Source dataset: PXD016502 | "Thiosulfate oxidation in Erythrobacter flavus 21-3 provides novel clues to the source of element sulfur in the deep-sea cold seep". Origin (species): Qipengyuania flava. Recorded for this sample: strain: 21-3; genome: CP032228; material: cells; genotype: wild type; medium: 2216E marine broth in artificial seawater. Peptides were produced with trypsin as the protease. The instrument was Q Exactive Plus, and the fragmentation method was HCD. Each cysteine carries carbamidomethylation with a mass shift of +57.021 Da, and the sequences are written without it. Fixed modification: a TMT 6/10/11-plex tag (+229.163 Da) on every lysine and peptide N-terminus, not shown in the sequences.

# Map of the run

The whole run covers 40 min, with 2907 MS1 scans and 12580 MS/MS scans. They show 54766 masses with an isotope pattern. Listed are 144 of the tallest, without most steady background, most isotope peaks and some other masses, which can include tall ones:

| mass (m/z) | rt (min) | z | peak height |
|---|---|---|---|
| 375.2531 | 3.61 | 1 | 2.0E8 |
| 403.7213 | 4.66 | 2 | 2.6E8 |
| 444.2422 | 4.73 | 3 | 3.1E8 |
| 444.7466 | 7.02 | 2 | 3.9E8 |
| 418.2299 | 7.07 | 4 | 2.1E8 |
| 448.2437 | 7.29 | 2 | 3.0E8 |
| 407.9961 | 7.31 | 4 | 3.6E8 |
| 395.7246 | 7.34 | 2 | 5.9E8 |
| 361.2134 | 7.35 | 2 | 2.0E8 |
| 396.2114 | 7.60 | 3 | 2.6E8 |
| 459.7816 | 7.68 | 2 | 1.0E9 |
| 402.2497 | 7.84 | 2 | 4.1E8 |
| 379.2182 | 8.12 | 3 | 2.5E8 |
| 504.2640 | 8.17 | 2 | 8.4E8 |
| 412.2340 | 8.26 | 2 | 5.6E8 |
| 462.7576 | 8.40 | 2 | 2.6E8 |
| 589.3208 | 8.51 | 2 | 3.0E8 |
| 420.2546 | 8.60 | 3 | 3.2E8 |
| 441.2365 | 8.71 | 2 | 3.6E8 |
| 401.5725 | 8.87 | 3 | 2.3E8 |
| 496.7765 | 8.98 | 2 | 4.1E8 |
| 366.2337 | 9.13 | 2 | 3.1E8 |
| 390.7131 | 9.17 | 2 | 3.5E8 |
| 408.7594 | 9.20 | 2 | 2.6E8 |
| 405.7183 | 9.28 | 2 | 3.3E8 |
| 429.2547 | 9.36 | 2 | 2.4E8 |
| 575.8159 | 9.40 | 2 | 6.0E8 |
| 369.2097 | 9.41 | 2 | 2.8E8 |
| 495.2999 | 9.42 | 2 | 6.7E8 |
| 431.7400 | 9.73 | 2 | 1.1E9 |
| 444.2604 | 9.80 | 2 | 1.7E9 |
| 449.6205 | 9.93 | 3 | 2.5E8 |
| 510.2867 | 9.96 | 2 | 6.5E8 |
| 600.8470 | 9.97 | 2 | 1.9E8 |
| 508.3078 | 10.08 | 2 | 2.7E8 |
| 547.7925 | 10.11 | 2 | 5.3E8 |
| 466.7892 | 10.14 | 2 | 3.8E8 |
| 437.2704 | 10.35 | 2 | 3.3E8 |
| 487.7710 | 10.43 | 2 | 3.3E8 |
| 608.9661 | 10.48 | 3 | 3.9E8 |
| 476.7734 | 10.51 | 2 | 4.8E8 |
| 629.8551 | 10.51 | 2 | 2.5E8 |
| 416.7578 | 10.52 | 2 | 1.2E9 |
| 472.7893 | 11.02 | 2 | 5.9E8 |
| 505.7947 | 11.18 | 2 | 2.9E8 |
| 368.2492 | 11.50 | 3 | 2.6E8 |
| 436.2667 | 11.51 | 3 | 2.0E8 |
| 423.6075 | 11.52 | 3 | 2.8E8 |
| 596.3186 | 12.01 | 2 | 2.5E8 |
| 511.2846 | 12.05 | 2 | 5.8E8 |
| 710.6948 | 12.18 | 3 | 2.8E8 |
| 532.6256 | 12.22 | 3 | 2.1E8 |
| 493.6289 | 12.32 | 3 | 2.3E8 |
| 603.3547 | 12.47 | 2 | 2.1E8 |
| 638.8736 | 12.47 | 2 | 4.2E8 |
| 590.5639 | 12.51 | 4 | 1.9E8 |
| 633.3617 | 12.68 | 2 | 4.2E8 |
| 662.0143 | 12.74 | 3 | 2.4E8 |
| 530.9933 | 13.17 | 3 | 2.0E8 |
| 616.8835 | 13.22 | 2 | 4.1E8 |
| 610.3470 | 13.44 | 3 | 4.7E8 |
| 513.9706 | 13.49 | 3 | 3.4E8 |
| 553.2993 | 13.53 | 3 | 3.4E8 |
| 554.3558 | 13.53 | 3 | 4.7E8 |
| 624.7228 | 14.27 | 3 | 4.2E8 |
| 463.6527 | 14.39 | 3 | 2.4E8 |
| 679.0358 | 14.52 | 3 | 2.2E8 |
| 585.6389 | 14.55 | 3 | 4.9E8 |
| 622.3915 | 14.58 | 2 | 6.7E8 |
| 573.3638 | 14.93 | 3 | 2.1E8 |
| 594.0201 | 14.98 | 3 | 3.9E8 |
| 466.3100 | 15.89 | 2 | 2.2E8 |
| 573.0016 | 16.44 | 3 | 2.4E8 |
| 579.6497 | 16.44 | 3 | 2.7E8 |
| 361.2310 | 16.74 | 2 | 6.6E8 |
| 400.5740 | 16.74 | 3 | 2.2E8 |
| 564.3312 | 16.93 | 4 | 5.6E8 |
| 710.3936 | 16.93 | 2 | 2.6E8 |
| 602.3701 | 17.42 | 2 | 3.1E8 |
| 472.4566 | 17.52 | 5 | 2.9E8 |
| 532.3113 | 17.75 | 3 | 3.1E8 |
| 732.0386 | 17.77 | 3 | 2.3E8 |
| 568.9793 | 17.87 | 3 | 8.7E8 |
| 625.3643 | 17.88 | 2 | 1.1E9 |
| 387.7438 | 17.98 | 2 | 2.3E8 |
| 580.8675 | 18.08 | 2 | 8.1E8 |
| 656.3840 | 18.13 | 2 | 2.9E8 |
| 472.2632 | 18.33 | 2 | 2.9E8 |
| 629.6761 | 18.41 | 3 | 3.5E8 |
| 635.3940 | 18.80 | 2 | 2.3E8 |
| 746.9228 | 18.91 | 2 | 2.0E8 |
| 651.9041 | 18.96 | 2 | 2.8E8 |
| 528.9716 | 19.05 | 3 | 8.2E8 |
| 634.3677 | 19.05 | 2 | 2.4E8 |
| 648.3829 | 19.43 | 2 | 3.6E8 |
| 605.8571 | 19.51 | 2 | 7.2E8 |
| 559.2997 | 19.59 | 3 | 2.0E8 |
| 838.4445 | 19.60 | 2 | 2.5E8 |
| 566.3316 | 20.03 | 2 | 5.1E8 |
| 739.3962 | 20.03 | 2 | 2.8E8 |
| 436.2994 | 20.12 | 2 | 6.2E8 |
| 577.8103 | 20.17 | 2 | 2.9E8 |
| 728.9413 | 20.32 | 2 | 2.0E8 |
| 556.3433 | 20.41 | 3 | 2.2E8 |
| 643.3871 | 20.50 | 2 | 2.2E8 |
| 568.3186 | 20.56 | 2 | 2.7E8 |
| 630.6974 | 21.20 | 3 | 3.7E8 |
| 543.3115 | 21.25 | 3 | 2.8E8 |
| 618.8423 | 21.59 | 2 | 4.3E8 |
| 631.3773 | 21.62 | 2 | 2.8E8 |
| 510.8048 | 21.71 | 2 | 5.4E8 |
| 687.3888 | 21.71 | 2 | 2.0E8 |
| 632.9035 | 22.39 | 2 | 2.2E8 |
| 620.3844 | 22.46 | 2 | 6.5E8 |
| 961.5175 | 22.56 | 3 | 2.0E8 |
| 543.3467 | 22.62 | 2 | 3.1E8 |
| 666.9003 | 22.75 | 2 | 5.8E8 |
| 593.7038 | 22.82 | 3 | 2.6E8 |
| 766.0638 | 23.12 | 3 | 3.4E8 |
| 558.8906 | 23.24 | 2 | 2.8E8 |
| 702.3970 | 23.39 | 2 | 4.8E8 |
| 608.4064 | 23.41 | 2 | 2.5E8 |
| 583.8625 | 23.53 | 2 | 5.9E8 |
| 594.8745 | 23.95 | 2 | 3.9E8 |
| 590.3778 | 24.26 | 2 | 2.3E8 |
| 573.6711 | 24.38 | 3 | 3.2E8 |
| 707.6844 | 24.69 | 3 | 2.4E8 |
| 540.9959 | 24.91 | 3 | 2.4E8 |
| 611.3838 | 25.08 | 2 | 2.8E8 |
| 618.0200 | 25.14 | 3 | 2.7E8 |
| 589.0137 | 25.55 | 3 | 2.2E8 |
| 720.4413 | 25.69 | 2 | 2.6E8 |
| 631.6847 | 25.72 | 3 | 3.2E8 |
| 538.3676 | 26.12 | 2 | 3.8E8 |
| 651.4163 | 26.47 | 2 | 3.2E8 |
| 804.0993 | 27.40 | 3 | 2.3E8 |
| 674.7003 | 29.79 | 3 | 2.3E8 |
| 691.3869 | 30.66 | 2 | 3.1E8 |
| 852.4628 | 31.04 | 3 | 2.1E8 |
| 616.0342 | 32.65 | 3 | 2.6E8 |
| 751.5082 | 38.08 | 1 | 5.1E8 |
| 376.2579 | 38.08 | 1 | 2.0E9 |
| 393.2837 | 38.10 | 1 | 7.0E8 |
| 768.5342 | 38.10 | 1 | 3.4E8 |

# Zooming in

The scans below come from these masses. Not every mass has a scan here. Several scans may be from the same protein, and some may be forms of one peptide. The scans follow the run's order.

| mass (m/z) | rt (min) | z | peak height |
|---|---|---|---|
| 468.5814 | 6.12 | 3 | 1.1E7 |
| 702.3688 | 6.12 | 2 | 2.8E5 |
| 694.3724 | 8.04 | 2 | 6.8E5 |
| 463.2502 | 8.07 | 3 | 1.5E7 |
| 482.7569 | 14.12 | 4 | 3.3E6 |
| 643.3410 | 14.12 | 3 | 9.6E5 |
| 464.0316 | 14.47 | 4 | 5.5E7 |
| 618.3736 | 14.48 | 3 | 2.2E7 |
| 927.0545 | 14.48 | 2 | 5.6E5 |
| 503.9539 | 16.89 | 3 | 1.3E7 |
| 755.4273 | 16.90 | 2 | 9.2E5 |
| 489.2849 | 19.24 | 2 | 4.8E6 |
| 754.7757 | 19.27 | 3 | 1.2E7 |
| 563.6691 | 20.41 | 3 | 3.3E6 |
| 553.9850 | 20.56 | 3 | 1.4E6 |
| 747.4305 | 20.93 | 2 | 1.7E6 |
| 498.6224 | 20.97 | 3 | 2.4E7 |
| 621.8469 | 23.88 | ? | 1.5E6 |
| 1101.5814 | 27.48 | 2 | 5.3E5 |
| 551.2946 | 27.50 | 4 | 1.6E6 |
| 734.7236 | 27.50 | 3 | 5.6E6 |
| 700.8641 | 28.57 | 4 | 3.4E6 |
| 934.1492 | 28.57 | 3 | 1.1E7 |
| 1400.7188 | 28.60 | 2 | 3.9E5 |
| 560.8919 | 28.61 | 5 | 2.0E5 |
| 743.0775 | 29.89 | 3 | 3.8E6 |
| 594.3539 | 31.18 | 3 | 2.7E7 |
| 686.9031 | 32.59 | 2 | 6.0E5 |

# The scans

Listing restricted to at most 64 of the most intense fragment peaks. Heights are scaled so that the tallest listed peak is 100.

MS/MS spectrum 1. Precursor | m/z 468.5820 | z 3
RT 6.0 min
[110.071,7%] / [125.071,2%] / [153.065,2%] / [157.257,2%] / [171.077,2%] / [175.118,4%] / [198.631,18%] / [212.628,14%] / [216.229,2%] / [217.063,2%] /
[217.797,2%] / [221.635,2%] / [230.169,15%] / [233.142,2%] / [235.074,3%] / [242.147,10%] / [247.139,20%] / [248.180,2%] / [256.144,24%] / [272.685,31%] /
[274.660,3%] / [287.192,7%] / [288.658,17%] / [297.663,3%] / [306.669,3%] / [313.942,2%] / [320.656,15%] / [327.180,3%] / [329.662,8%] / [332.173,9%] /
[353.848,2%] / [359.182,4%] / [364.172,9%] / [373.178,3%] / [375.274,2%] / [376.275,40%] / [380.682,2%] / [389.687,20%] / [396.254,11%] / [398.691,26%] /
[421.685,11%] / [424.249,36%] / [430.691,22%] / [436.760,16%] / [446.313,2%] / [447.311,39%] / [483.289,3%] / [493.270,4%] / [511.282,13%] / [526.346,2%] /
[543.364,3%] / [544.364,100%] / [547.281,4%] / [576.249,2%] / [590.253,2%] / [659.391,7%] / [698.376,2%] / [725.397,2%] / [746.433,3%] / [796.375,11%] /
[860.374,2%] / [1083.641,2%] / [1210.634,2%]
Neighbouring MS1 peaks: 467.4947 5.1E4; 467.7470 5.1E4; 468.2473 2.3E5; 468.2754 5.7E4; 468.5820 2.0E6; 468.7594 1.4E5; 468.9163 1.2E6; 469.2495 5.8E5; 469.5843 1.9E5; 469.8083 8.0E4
Peptide: GHSM[+15.9949]SDPAK - 99%
Peak identities: 110.071 imm H, 212.628 b2++, 217.063 internal SM[+15.9949]-H2O, 230.169 tag ion, 235.074 internal SM[+15.9949], 247.139 b3-H2O++, 256.144 b3++, 272.685 y3++, 287.192 b1, 320.656 b4-H2O++, 329.662 b4++, 364.172 b5-H2O++, 373.178 b5++, 376.275 y1, 396.254 a2, 421.685 b6-H2O++, 424.249 b2, 430.691 b6++, 447.311 y2, 483.289 a3, 493.270 b3-H2O, 511.282 b3, 544.364 y3, 659.391 y4, 796.375 b6-CH4SO, 860.374 b6

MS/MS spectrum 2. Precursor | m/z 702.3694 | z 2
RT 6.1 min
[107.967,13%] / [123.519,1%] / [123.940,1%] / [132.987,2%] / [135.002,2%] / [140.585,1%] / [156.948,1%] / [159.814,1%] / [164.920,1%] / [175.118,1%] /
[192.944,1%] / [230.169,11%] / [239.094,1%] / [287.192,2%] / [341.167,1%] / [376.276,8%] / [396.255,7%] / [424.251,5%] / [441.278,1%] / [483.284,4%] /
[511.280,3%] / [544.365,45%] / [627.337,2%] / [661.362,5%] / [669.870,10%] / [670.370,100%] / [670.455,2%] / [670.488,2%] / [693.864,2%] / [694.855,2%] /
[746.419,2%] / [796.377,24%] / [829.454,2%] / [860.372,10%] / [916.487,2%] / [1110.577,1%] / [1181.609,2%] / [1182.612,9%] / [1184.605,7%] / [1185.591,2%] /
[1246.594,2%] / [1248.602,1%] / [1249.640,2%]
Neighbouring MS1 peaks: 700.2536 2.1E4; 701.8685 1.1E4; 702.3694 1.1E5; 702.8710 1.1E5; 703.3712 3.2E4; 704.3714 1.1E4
Same neutral mass as scan 1, in a different charge state and at about the same time. The peaks in common include that scan's b1, b2, b3, b6, y1 and y3.
Peptide: GHSM[+15.9949]SDPAK - 99%
Peak identities: 230.169 tag ion, 287.192 b1, 376.276 y1, 396.255 a2, 424.251 b2, 483.284 a3, 511.280 b3, 544.365 y3, 670.370 parent-CH4SO++, 693.864 parent-NH3++, 746.419 y5, 796.377 b6-CH4SO, 829.454 y6-CH4SO, 860.372 b6, 916.487 y7-CH4SO

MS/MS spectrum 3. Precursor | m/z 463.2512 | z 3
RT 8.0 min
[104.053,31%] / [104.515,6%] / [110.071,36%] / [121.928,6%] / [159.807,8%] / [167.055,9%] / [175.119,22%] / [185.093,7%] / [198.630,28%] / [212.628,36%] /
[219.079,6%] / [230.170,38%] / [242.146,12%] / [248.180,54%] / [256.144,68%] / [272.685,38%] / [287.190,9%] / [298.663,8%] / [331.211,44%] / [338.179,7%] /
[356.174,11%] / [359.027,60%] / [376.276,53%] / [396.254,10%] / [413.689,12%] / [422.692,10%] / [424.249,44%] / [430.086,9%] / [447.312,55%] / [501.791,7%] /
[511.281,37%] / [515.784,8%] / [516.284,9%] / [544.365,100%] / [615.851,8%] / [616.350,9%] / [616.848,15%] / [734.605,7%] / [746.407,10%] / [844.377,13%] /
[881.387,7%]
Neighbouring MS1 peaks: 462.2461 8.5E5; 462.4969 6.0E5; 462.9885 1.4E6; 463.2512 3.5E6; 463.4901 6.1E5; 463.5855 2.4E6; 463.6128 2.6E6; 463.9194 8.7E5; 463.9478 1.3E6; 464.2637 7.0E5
Relative to scan 1, this peptide measures about 15.99 Da lighter. Shared peaks include scan 1's b2, b2++, b3, b3++, y1, y2, y3 and y3++. Shifted by that mass, divided by the ion's charge: that scan's b6 to 844.377, b6++ to 422.692.
Peptide: GHSMSDPAK - 99%
Peak identities: 104.053 imm M, 110.071 imm H, 212.628 b2++, 219.079 internal SM, 230.170 tag ion, 256.144 b3++, 272.685 y3++, 287.190 b1, 356.174 b5-H2O++, 376.276 y1, 396.254 a2, 413.689 b6-H2O++, 422.692 b6++, 424.249 b2, 447.312 y2, 511.281 b3, 544.365 y3, 844.377 b6

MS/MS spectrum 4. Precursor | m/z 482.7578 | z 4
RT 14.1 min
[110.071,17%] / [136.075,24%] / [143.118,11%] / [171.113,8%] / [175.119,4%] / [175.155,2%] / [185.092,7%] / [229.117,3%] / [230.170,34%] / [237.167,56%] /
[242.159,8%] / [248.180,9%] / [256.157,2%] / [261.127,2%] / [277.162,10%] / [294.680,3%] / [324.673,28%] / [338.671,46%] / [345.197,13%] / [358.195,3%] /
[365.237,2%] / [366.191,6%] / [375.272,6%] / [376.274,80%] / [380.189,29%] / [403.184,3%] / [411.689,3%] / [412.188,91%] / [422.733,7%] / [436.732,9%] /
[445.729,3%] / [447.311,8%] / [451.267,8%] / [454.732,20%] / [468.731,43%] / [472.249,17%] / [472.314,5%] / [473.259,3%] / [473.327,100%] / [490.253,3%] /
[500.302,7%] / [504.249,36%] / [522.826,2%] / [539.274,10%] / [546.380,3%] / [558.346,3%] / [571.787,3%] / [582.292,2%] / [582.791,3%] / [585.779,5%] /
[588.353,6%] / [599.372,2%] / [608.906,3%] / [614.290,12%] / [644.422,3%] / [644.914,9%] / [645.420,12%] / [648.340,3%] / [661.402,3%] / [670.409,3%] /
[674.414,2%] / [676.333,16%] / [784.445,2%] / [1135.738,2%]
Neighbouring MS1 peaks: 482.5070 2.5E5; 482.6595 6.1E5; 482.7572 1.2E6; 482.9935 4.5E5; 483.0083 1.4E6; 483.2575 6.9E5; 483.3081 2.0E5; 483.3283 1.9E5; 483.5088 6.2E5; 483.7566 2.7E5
Peptide: DHGHM[+15.9949]LAYGIDPK - 99%
Peak identities: 110.071 imm H, 136.075 imm Y, 143.118 internal GI-CO, 171.113 internal GI, 229.117 internal ID, 230.170 tag ion, 237.167 y2++, 261.127 internal M[+15.9949]L, 294.680 y3++, 338.671 b4++, 345.197 b1, 376.274 y1, 403.184 b5-H2O++, 412.188 b5++, 468.731 b6++, 473.327 y2, 504.249 b7++, 539.274 b3, 585.779 b8++, 588.353 y3, 614.290 b9++, 648.340 a4, 676.333 b4

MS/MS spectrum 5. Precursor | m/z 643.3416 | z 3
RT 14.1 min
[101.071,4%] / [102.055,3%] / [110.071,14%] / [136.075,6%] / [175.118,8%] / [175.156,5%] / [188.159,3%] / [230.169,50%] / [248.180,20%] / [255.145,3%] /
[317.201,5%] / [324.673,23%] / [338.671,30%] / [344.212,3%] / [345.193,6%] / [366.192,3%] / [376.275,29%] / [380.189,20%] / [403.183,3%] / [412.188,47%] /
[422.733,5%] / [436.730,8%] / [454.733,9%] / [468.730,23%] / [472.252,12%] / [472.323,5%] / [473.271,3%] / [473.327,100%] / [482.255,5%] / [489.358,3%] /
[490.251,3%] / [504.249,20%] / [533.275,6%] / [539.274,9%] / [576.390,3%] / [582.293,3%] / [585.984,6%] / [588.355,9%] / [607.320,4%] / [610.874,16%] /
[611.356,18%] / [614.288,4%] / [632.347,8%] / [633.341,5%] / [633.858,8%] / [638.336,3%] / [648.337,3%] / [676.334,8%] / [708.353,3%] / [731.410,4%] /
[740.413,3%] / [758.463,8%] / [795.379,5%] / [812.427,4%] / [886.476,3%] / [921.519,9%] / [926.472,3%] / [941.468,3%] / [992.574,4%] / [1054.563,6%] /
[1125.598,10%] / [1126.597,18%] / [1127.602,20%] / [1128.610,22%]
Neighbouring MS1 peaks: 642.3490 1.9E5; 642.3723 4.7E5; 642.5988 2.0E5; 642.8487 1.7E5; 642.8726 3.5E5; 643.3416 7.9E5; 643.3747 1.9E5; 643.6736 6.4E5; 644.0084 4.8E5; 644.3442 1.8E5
The same neutral mass as scan 4, at another charge and at about the same time. The peaks in common include scan 4's b4++, b5++, b6++, b7++, b9++, y1, y2 and y3.
Peptide: DHGHM[+15.9949]LAYGIDPK - 99%
Peak identities: 110.071 imm H, 136.075 imm Y, 230.169 tag ion, 317.201 a1, 338.671 b4++, 345.193 b1, 376.275 y1, 403.183 b5-H2O++, 412.188 b5++, 468.730 b6++, 473.327 y2, 482.255 b2, 504.249 b7++, 539.274 b3, 588.355 y3, 614.288 b9++, 648.337 a4, 676.334 b4, 758.463 y5, 921.519 y6

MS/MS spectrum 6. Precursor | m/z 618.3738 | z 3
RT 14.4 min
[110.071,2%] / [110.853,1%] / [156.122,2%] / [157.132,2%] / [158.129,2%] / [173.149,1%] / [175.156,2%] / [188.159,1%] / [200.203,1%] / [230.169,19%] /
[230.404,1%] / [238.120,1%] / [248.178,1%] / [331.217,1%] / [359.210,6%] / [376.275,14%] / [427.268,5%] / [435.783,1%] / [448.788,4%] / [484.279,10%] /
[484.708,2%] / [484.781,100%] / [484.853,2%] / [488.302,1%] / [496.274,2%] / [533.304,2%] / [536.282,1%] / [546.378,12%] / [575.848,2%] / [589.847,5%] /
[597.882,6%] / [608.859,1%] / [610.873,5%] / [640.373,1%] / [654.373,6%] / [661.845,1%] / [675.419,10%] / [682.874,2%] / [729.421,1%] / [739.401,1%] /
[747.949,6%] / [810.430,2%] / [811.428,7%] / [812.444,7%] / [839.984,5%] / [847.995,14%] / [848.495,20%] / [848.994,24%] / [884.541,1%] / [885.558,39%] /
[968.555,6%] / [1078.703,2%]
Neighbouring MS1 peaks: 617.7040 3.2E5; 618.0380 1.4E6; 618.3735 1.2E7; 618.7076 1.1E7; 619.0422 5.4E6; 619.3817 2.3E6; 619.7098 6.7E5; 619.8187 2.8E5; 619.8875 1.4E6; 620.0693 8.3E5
Peptide: EHKDPIEGIK - 99%
Peak identities: 110.071 imm H, 230.169 tag ion, 331.217 a1, 359.210 b1, 376.275 y1, 427.268 b3++, 484.781 b4++, 496.274 b2, 533.304 b5++, 546.378 y3, 589.847 b6++, 654.373 b7++, 675.419 y4, 682.874 b8++, 747.949 y9++, 885.558 y6, 968.555 b4

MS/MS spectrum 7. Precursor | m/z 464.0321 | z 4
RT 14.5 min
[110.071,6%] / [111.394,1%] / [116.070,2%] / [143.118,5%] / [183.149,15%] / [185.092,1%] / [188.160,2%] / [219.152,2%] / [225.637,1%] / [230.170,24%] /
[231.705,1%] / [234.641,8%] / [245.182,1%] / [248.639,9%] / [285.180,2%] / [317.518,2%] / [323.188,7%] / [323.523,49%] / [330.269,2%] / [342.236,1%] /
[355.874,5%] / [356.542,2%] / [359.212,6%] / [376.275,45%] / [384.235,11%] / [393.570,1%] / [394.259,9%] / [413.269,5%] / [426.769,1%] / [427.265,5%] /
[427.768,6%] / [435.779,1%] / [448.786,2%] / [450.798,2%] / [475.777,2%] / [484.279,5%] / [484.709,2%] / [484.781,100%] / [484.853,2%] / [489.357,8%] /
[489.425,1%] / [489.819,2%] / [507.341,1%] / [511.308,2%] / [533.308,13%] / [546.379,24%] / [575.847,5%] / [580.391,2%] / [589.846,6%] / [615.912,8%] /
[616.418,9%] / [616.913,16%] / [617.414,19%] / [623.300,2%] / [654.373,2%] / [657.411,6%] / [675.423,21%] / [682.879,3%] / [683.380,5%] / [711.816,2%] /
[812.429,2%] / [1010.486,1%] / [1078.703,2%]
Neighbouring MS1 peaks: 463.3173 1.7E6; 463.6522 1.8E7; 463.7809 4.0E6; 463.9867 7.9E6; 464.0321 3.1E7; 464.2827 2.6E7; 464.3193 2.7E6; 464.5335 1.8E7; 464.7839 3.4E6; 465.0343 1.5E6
Same neutral mass as scan 6, in a different charge state and at about the same time. Recurring here: scan 6's b4++, b5++, b6++, b7++, b8++, y1, y3 and y4.
Peptide: EHKDPIEGIK - 99%
Peak identities: 110.071 imm H, 230.170 tag ion, 245.182 y2++, 248.639 b2++, 285.180 b3+++, 323.523 b4+++, 355.874 b5+++, 359.212 b1, 376.275 y1, 393.570 b6+++, 427.265 b3++, 427.768 b3++ isotope, 475.777 b4-H2O++, 484.781 b4++, 489.357 y2, 533.308 b5++, 546.379 y3, 589.846 b6++, 654.373 b7++, 657.411 y4-H2O, 675.423 y4, 682.879 b8++, 683.380 b8++ isotope

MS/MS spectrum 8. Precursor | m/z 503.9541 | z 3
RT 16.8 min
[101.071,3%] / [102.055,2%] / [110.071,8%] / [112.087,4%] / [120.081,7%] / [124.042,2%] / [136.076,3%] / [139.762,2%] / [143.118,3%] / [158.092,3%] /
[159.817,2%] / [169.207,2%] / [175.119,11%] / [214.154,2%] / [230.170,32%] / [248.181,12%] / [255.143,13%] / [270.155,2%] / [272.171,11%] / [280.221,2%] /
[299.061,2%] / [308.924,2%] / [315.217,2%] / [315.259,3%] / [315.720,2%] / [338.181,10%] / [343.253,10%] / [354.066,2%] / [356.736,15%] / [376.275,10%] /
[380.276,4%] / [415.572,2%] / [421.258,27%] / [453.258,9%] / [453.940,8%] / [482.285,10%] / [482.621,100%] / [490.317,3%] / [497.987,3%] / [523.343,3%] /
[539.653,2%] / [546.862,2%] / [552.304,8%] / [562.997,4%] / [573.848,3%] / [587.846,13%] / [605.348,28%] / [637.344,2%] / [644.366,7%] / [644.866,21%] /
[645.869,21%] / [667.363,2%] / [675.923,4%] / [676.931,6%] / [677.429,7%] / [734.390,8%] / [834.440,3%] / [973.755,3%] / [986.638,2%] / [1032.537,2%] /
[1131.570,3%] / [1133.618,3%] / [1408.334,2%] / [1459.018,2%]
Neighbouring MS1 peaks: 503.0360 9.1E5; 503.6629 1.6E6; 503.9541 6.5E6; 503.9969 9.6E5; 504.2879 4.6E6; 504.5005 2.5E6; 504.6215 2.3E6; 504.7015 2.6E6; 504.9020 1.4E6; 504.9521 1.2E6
Peptide: LFDEM[+15.9949]KPR - 99%
Peak identities: 102.055 imm E, 112.087 imm R-NH3, 120.081 imm F, 158.092 y1-NH3, 175.119 y1, 230.170 tag ion, 255.143 y2-NH3, 272.171 y2, 315.217 y3++, 315.259 a1, 343.253 b1, 421.258 y5-CH4SO++, 453.258 y5++, 482.621 parent-CH4SO+++, 490.317 b2, 605.348 b3, 734.390 b4

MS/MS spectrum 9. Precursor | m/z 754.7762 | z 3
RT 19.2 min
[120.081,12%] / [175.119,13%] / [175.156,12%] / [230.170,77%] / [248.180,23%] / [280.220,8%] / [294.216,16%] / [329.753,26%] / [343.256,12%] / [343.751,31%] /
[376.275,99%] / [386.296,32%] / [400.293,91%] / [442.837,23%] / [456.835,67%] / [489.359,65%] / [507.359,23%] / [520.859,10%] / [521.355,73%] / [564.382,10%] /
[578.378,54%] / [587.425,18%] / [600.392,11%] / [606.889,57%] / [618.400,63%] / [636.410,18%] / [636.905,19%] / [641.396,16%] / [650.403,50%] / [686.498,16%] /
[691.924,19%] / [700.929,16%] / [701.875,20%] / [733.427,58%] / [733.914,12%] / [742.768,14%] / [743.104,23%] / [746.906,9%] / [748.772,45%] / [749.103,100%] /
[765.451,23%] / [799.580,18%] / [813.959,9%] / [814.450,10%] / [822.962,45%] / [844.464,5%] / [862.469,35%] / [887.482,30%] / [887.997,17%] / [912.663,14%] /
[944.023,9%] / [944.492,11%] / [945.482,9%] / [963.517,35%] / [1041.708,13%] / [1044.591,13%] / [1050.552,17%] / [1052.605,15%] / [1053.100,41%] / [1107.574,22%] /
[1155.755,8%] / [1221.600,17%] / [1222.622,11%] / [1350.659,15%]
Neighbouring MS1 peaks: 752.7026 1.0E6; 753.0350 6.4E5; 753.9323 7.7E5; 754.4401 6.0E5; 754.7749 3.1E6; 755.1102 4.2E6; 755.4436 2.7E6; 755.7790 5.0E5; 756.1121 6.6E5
Peptide: KVLLENGSTEDELK - 99%
Peak identities: 230.170 tag ion, 294.216 b1++, 343.751 b2++, 376.275 y1, 400.293 b3++, 456.835 b4++, 489.359 y2, 521.355 b5++, 578.378 b6++, 587.425 b1, 600.392 y3-H2O, 606.889 b7++, 618.400 y3, 641.396 b8-H2O++, 650.403 b8++, 686.498 b2, 691.924 b9-H2O++, 700.929 b9++, 733.427 y4, 748.772 parent-H2O+++, 749.103 parent-NH3+++, 765.451 b10++, 799.580 b3, 813.959 b11-H2O++, 814.450 b11-NH3++, 822.962 b11++, 844.464 y5-H2O, 862.469 y5, 887.482 b12++, 912.663 b4, 944.023 b13++, 963.517 y6, 1041.708 b5, 1050.552 y7, 1107.574 y8, 1155.755 b6, 1350.659 y10

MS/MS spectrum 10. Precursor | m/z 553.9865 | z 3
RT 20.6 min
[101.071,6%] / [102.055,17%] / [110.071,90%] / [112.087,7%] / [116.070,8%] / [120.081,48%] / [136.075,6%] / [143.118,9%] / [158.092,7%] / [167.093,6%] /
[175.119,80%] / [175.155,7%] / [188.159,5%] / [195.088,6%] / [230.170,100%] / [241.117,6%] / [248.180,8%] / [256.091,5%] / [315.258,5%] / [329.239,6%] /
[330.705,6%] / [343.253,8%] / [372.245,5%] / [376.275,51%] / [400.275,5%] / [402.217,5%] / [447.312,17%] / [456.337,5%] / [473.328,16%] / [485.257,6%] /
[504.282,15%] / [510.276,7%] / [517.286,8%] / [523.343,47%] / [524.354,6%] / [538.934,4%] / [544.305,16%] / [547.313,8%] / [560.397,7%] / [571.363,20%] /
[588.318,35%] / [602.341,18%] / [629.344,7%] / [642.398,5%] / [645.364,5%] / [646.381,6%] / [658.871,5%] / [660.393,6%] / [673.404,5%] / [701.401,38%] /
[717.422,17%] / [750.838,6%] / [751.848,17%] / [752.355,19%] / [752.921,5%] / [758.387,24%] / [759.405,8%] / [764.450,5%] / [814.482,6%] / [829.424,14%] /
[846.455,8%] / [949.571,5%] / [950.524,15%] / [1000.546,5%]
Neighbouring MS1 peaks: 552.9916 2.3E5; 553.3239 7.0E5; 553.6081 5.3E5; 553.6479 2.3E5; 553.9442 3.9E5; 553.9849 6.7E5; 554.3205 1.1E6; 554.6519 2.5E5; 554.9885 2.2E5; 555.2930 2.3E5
Peptide: ASEALLEGHFK - 99%
Peak identities: 102.055 imm E, 110.071 imm H, 120.081 imm F, 230.170 tag ion, 330.705 y3++, 376.275 y1, 517.286 b3, 523.343 y2, 588.318 b4, 673.404 a5, 701.401 b5, 717.422 y4, 814.482 b6, 1000.546 b8

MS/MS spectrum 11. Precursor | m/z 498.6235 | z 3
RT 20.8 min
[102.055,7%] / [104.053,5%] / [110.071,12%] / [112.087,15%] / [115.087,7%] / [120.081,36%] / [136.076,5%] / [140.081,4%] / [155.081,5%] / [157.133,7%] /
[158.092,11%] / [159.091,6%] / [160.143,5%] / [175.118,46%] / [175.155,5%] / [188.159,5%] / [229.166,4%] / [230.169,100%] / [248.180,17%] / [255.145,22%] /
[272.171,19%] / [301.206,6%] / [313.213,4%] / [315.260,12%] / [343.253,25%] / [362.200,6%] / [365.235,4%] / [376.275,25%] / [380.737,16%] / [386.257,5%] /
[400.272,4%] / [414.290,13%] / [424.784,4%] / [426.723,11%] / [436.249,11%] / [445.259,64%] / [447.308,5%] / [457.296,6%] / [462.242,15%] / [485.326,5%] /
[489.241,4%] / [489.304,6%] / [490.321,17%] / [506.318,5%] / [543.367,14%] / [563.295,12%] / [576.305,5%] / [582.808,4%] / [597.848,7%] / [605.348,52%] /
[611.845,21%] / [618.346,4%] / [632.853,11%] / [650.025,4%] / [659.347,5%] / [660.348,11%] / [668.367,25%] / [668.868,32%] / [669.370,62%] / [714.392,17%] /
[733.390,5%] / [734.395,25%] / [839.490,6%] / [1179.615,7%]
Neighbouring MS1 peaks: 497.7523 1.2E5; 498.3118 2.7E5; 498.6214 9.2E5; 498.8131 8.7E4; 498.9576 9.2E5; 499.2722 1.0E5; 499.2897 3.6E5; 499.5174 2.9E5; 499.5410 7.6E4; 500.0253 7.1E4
Relative to scan 8, this peptide measures about 15.99 Da lighter. The peaks in common include scan 8's b1, b2, b3, b4, y1 and y2. Shifted by that mass, divided by the ion's charge: scan 8's y5++ to 445.259.
Peptide: LFDEMKPR - 99%
Peak identities: 102.055 imm E, 104.053 imm M, 112.087 imm R-NH3, 120.081 imm F, 158.092 y1-NH3, 175.118 y1, 230.169 tag ion, 255.145 y2-NH3, 272.171 y2, 315.260 a1, 343.253 b1, 380.737 y4++, 436.249 y5-H2O++, 445.259 y5++, 489.304 internal MK, 490.321 b2, 576.305 y7++, 605.348 b3, 611.845 b6++, 618.346 internal EMK, 734.395 b4

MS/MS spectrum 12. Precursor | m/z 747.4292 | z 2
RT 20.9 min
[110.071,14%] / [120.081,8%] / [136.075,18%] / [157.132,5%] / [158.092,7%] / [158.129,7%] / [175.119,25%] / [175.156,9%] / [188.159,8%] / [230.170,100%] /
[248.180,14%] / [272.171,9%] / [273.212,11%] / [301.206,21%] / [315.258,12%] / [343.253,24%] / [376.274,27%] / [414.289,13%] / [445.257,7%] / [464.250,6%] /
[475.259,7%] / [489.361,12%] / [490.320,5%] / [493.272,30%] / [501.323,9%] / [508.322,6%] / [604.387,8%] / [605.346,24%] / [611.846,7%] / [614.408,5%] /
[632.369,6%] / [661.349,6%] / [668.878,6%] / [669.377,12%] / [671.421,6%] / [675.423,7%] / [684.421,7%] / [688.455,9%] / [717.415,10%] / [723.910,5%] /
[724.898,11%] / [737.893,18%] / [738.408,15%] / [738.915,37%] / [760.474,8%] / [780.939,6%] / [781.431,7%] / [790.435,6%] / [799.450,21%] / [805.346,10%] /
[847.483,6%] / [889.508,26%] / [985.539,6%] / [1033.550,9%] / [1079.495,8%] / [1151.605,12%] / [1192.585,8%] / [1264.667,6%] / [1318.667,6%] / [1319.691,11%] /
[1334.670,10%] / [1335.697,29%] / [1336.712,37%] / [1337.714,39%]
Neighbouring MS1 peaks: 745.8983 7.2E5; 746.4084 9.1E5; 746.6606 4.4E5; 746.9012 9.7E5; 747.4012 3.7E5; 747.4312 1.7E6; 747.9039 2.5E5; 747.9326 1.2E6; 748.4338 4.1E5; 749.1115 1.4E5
Same neutral mass as scan 11, in a different charge state and at about the same time. Recurring here: that scan's b1, b2, b3, b6++, y1, y2 and y5++.
Peptide: LFDEMKPR - 99%
Peak identities: 120.081 imm F, 158.092 y1-NH3, 175.119 y1, 230.170 tag ion, 272.171 y2, 315.258 a1, 343.253 b1, 445.257 y5++, 490.320 b2, 605.346 b3, 611.846 b6++, 738.915 parent-NH3++, 889.508 y5, 1151.605 y7

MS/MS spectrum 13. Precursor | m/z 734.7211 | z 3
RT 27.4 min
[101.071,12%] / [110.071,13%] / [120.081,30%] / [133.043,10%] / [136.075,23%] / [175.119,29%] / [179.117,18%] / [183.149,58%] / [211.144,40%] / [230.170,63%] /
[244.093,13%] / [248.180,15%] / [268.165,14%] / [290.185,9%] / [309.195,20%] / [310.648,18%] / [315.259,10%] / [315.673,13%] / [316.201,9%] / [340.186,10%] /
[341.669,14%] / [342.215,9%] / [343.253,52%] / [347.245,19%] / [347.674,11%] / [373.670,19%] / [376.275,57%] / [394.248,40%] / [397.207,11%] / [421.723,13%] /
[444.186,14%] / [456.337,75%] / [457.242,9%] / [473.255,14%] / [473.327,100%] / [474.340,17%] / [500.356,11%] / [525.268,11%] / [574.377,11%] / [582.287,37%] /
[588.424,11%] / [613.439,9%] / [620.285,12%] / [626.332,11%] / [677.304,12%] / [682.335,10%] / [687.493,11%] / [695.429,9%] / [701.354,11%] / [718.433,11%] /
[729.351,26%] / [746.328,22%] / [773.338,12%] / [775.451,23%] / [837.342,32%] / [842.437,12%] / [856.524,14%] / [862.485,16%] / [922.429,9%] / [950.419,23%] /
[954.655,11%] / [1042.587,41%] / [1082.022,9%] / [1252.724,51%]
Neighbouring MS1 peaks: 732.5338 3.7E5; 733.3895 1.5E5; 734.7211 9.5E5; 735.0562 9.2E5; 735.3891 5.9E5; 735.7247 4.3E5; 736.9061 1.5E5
Peptide: ADGM[+15.9949]GCLPLGENEIVLIR - 99%
Peak identities: 133.043 imm C(cam), 175.119 y1, 230.170 tag ion, 473.255 b3, 500.356 y4, 613.439 y5, 620.285 b4, 773.338 b6-CH4SO, 837.342 b6, 856.524 y7, 922.429 a7, 950.419 b7, 1042.587 y9, 1252.724 y11

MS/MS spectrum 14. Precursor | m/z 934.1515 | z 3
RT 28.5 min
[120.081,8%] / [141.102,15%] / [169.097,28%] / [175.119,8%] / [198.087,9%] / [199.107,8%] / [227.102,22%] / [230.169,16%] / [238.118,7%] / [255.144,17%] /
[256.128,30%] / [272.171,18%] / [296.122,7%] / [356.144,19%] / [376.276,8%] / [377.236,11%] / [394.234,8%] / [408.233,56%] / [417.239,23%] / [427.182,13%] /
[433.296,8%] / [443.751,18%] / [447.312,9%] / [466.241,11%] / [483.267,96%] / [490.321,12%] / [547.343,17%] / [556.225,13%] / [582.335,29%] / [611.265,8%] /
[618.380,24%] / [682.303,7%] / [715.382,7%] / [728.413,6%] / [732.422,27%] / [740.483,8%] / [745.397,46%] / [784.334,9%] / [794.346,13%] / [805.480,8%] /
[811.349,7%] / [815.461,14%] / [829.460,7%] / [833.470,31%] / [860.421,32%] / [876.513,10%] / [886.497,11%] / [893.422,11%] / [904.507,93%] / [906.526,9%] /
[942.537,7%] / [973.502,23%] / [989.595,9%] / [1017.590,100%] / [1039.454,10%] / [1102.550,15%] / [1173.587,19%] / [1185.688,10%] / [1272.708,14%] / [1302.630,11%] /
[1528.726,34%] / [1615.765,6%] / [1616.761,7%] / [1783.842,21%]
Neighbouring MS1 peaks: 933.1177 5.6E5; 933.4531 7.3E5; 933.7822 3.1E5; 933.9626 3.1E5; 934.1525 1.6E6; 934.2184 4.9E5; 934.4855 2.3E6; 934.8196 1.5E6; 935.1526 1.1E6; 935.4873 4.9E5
Peptide: FLGANTALPASPEEAELDYVPNPR - 99%
Peak identities: 120.081 imm F, 141.102 internal PA-CO, 169.097 internal PA, 175.119 y1, 199.107 internal PE-CO, 227.102 internal PE, 230.169 tag ion, 238.118 internal PAS-H2O, 255.144 y2-NH3, 256.128 internal PAS, 272.171 y2, 356.144 internal PEE, 377.236 b1, 427.182 internal PEEA, 466.241 y4-NH3, 483.267 y4, 490.321 b2, 547.343 b3, 556.225 internal PEEAE, 582.335 y5, 611.265 internal PASPEE, 618.380 b4, 732.422 b5, 745.397 y6, 805.480 a6, 815.461 b6-H2O, 833.470 b6, 860.421 y7, 876.513 a7, 886.497 b7-H2O, 904.507 b7, 973.502 y8, 989.595 a8, 1017.590 b8, 1102.550 y9, 1173.587 y10, 1185.688 b10, 1272.708 b11, 1302.630 y11, 1528.726 y13, 1615.765 y14, 1616.761 y14 isotope, 1783.842 y16

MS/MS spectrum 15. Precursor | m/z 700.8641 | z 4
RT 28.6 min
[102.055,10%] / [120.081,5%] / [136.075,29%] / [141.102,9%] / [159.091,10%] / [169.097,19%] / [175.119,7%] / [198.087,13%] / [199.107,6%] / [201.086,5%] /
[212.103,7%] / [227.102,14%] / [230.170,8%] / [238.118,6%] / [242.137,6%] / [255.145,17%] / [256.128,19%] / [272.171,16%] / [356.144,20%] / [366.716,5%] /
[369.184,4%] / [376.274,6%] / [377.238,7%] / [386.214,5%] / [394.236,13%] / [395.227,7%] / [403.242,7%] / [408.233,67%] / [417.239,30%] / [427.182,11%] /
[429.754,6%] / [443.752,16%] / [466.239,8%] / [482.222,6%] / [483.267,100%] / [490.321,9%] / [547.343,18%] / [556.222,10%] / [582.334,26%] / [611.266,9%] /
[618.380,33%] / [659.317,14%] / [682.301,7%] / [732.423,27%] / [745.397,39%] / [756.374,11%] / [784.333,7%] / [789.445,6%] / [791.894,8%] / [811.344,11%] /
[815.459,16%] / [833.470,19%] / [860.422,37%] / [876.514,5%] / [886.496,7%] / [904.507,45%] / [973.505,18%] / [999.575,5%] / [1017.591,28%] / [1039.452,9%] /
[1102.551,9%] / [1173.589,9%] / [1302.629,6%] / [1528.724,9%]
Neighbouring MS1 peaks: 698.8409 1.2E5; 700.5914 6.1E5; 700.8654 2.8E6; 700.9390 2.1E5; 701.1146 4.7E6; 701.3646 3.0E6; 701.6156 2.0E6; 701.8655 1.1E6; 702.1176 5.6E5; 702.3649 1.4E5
Same neutral mass as scan 14, at another charge and at about the same time. Shared peaks include that scan's y5, y6, y7, y8, y9, y10, y11 and y13.
Peptide: FLGANTALPASPEEAELDYVPNPR - 99%
Peak identities: 102.055 imm E, 120.081 imm F, 136.075 imm Y, 141.102 internal PA-CO, 169.097 internal PA, 175.119 y1, 199.107 internal PE-CO, 201.086 internal EA, 212.103 internal PN, 227.102 internal PE, 230.170 tag ion, 238.118 internal PAS-H2O, 242.137 y4++, 255.145 y2-NH3, 256.128 internal PAS, 272.171 y2, 356.144 internal PEE, 369.184 y3-NH3, 377.238 b1, 386.214 y3, 427.182 internal PEEA, 466.239 y4-NH3, 482.222 internal PASPE, 483.267 y4, 490.321 b2, 547.343 b3, 556.222 internal PEEAE, 582.334 y5, 611.266 internal PASPEE, 618.380 b4, 732.423 b5, 745.397 y6, 815.459 b6-H2O, 833.470 b6, 860.422 y7, 876.514 a7, 886.496 b7-H2O, 904.507 b7, 973.505 y8, 999.575 b8-H2O, 1017.591 b8, 1102.551 y9, 1173.589 y10, 1302.629 y11, 1528.724 y13

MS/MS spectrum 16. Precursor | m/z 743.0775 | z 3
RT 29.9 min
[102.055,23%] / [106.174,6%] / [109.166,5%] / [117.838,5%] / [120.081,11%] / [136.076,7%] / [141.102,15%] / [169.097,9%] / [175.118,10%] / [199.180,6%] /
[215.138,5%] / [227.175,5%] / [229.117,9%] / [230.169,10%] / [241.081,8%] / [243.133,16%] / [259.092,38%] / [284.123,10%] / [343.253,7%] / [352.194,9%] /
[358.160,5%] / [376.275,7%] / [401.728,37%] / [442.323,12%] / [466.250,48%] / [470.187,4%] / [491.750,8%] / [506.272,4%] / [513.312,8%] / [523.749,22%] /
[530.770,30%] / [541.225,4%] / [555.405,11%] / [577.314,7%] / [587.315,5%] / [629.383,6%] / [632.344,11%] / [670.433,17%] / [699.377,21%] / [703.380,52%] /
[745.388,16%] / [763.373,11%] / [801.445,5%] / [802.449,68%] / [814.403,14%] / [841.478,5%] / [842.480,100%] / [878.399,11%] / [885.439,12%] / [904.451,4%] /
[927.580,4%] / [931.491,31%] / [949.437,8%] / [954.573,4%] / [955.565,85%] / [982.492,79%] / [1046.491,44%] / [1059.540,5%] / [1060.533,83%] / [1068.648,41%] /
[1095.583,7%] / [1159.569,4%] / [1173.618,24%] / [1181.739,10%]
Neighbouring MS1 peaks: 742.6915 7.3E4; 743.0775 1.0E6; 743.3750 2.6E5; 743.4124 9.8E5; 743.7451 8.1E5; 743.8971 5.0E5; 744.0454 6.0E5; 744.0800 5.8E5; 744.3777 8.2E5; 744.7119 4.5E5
Peptide: LVLDGDLIIPADGEAIAM[+15.9949]R - 99%
Peak identities: 102.055 imm E, 175.118 y1, 230.169 tag ion, 284.123 internal PAD, 343.253 b1, 442.323 b2, 470.187 internal PADGE, 491.750 y10-CH4SO++, 506.272 y4, 513.312 y5-CH4SO, 523.749 y10++, 541.225 internal PADGEA, 555.405 b3, 577.314 y5, 670.433 b4, 699.377 y7-CH4SO, 763.373 y7, 814.403 y8-CH4SO, 842.480 b6, 878.399 y8, 885.439 y9-CH4SO, 949.437 y9, 955.565 b7, 982.492 y10-CH4SO, 1046.491 y10, 1068.648 b8, 1095.583 y11-CH4SO, 1159.569 y11, 1181.739 b9

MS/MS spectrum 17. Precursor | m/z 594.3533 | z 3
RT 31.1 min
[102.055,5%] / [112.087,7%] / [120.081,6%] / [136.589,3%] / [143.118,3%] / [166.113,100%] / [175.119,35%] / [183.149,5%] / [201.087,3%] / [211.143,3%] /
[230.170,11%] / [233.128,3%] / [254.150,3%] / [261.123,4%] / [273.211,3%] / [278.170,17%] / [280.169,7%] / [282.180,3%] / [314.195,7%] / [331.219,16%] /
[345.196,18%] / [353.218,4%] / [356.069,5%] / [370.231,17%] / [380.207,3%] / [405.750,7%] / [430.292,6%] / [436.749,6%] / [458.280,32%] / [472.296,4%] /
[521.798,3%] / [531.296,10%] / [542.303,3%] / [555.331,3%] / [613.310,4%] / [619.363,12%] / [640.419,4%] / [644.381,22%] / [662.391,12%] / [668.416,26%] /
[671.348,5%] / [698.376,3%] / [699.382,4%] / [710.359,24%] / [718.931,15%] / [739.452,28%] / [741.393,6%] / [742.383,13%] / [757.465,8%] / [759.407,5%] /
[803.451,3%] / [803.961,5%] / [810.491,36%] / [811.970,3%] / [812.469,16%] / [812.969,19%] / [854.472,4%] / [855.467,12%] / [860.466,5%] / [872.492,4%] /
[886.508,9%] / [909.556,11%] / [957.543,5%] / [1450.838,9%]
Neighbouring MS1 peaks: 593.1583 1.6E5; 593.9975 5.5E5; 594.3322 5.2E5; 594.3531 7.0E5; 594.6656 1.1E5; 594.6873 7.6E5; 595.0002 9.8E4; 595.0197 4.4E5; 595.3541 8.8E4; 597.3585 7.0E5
Peptide: DIPLAAVLAELDRR - 99%
Peak identities: 102.055 imm E, 112.087 imm R-NH3, 166.113 y2++, 175.119 y1, 183.149 internal IP-CO, 201.087 internal AE, 211.143 internal IP, 230.170 tag ion, 280.169 y4++, 282.180 internal PLA, 314.195 y2-NH3, 331.219 y2, 345.196 b1, 353.218 internal PLAA, 380.207 y6++, 436.749 y7++, 458.280 b2, 521.798 y9++, 542.303 y4-NH3, 555.331 b3, 640.419 a4, 662.391 y12++, 668.416 b4, 671.348 y5-NH3, 718.931 y13++, 739.452 b5, 741.393 y6-H2O, 742.383 y6-NH3, 759.407 y6, 810.491 b6, 855.467 y7-NH3, 872.492 y7, 909.556 b7, 1450.838 b12
Probable co-eluting peptide: AETLIEALPYFQR [z=3] - 531.296 b3, 613.310 y4, 644.381 b4, 710.359 y5, 757.465 b5, 886.508 b6, 957.543 b7

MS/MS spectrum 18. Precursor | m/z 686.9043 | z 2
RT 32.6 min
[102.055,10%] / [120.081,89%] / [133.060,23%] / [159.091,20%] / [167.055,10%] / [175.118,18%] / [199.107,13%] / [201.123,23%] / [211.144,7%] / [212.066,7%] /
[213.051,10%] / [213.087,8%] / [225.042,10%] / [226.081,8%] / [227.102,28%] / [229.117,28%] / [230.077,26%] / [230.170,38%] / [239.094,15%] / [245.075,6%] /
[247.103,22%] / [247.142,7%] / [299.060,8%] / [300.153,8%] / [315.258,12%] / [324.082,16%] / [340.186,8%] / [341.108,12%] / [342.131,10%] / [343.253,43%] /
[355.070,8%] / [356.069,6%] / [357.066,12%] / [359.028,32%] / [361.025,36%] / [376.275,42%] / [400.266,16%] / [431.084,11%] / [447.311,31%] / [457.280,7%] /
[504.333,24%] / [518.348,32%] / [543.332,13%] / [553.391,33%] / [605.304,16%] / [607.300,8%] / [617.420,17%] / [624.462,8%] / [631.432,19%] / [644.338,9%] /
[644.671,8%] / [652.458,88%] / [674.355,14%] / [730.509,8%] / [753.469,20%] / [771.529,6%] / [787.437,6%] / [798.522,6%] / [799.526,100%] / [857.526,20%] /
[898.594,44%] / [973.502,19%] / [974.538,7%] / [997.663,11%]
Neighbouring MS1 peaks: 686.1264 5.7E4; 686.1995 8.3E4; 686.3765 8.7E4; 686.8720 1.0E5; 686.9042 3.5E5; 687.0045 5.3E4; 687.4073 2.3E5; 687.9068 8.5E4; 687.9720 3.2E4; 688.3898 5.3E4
Peptide: LPIVFVVENN - 99%
Peak identities: 102.055 imm E, 120.081 imm F, 133.060 y1, 230.077 y2-NH3, 230.170 tag ion, 247.103 y2, 315.258 a1, 343.253 b1, 457.280 internal PIVF, 553.391 b3, 624.462 a4, 652.458 b4, 771.529 a5, 799.526 b5, 898.594 b6, 997.663 b7

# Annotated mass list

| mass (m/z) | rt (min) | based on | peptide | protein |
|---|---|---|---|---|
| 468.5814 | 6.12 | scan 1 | GHSM[+15.9949]SDPAK | pdhA |
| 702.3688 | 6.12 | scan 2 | GHSM[+15.9949]SDPAK | pdhA |
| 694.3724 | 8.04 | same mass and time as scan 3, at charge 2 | GHSMSDPAK | pdhA |
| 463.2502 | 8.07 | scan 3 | GHSMSDPAK | pdhA |
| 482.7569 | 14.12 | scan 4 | DHGHM[+15.9949]LAYGIDPK | pdhA |
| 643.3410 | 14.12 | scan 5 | DHGHM[+15.9949]LAYGIDPK | pdhA |
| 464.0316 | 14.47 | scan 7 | EHKDPIEGIK | pdhA |
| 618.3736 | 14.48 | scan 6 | EHKDPIEGIK | pdhA |
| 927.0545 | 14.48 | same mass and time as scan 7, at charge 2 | EHKDPIEGIK | pdhA |
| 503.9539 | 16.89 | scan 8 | LFDEM[+15.9949]KPR | queF |
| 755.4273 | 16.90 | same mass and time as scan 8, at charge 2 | LFDEM[+15.9949]KPR | queF |
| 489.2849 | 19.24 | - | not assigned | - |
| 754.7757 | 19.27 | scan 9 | KVLLENGSTEDELK | pdhA |
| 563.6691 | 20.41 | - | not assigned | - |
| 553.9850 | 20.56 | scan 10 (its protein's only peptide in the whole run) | ASEALLEGHFK | pyrE (rests on one peptide) |
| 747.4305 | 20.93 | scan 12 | LFDEMKPR | queF |
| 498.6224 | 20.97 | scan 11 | LFDEMKPR | queF |
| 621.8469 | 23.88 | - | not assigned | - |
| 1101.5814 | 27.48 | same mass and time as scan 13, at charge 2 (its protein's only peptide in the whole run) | ADGM[+15.9949]GCLPLGENEIVLIR | DUF839 domain-containing protein (A0A5P6NFC3) (rests on one peptide) |
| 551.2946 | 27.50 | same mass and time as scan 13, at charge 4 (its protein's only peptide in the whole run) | ADGM[+15.9949]GCLPLGENEIVLIR | DUF839 domain-containing protein (A0A5P6NFC3) (rests on one peptide) |
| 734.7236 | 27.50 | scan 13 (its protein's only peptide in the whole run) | ADGM[+15.9949]GCLPLGENEIVLIR | DUF839 domain-containing protein (A0A5P6NFC3) (rests on one peptide) |
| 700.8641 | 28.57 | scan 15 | FLGANTALPASPEEAELDYVPNPR | queF |
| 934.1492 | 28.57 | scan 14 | FLGANTALPASPEEAELDYVPNPR | queF |
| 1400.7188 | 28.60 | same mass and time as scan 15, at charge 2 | FLGANTALPASPEEAELDYVPNPR | queF |
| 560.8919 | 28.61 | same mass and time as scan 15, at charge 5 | FLGANTALPASPEEAELDYVPNPR | queF |
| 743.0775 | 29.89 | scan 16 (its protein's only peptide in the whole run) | LVLDGDLIIPADGEAIAM[+15.9949]R | MBL fold hydrolase (A0A3T1CJB6) (rests on one peptide) |
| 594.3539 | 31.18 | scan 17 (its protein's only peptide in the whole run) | DIPLAAVLAELDRR | hisE (rests on one peptide) |
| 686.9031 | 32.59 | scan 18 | LPIVFVVENN | pdhA |

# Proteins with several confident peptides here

- Scans 1, 2, 3, 4, 5, 6, 7, 9 and 18: 5 peptides of Pyruvate dehydrogenase E1 component subunit alpha (pdhA, A0A222EUL2, Qipengyuania flava). These scans cover residues 103-115, 201-210, 278-286 and 298-321 of its 358 residues.
- Scans 8, 11, 12, 14 and 15: 2 peptides of NADPH-dependent 7-cyano-7-deazaguanine reductase (queF, A0A222ET36, Qipengyuania flava). These scans cover residues 9-32 and 102-109 of its 152 residues.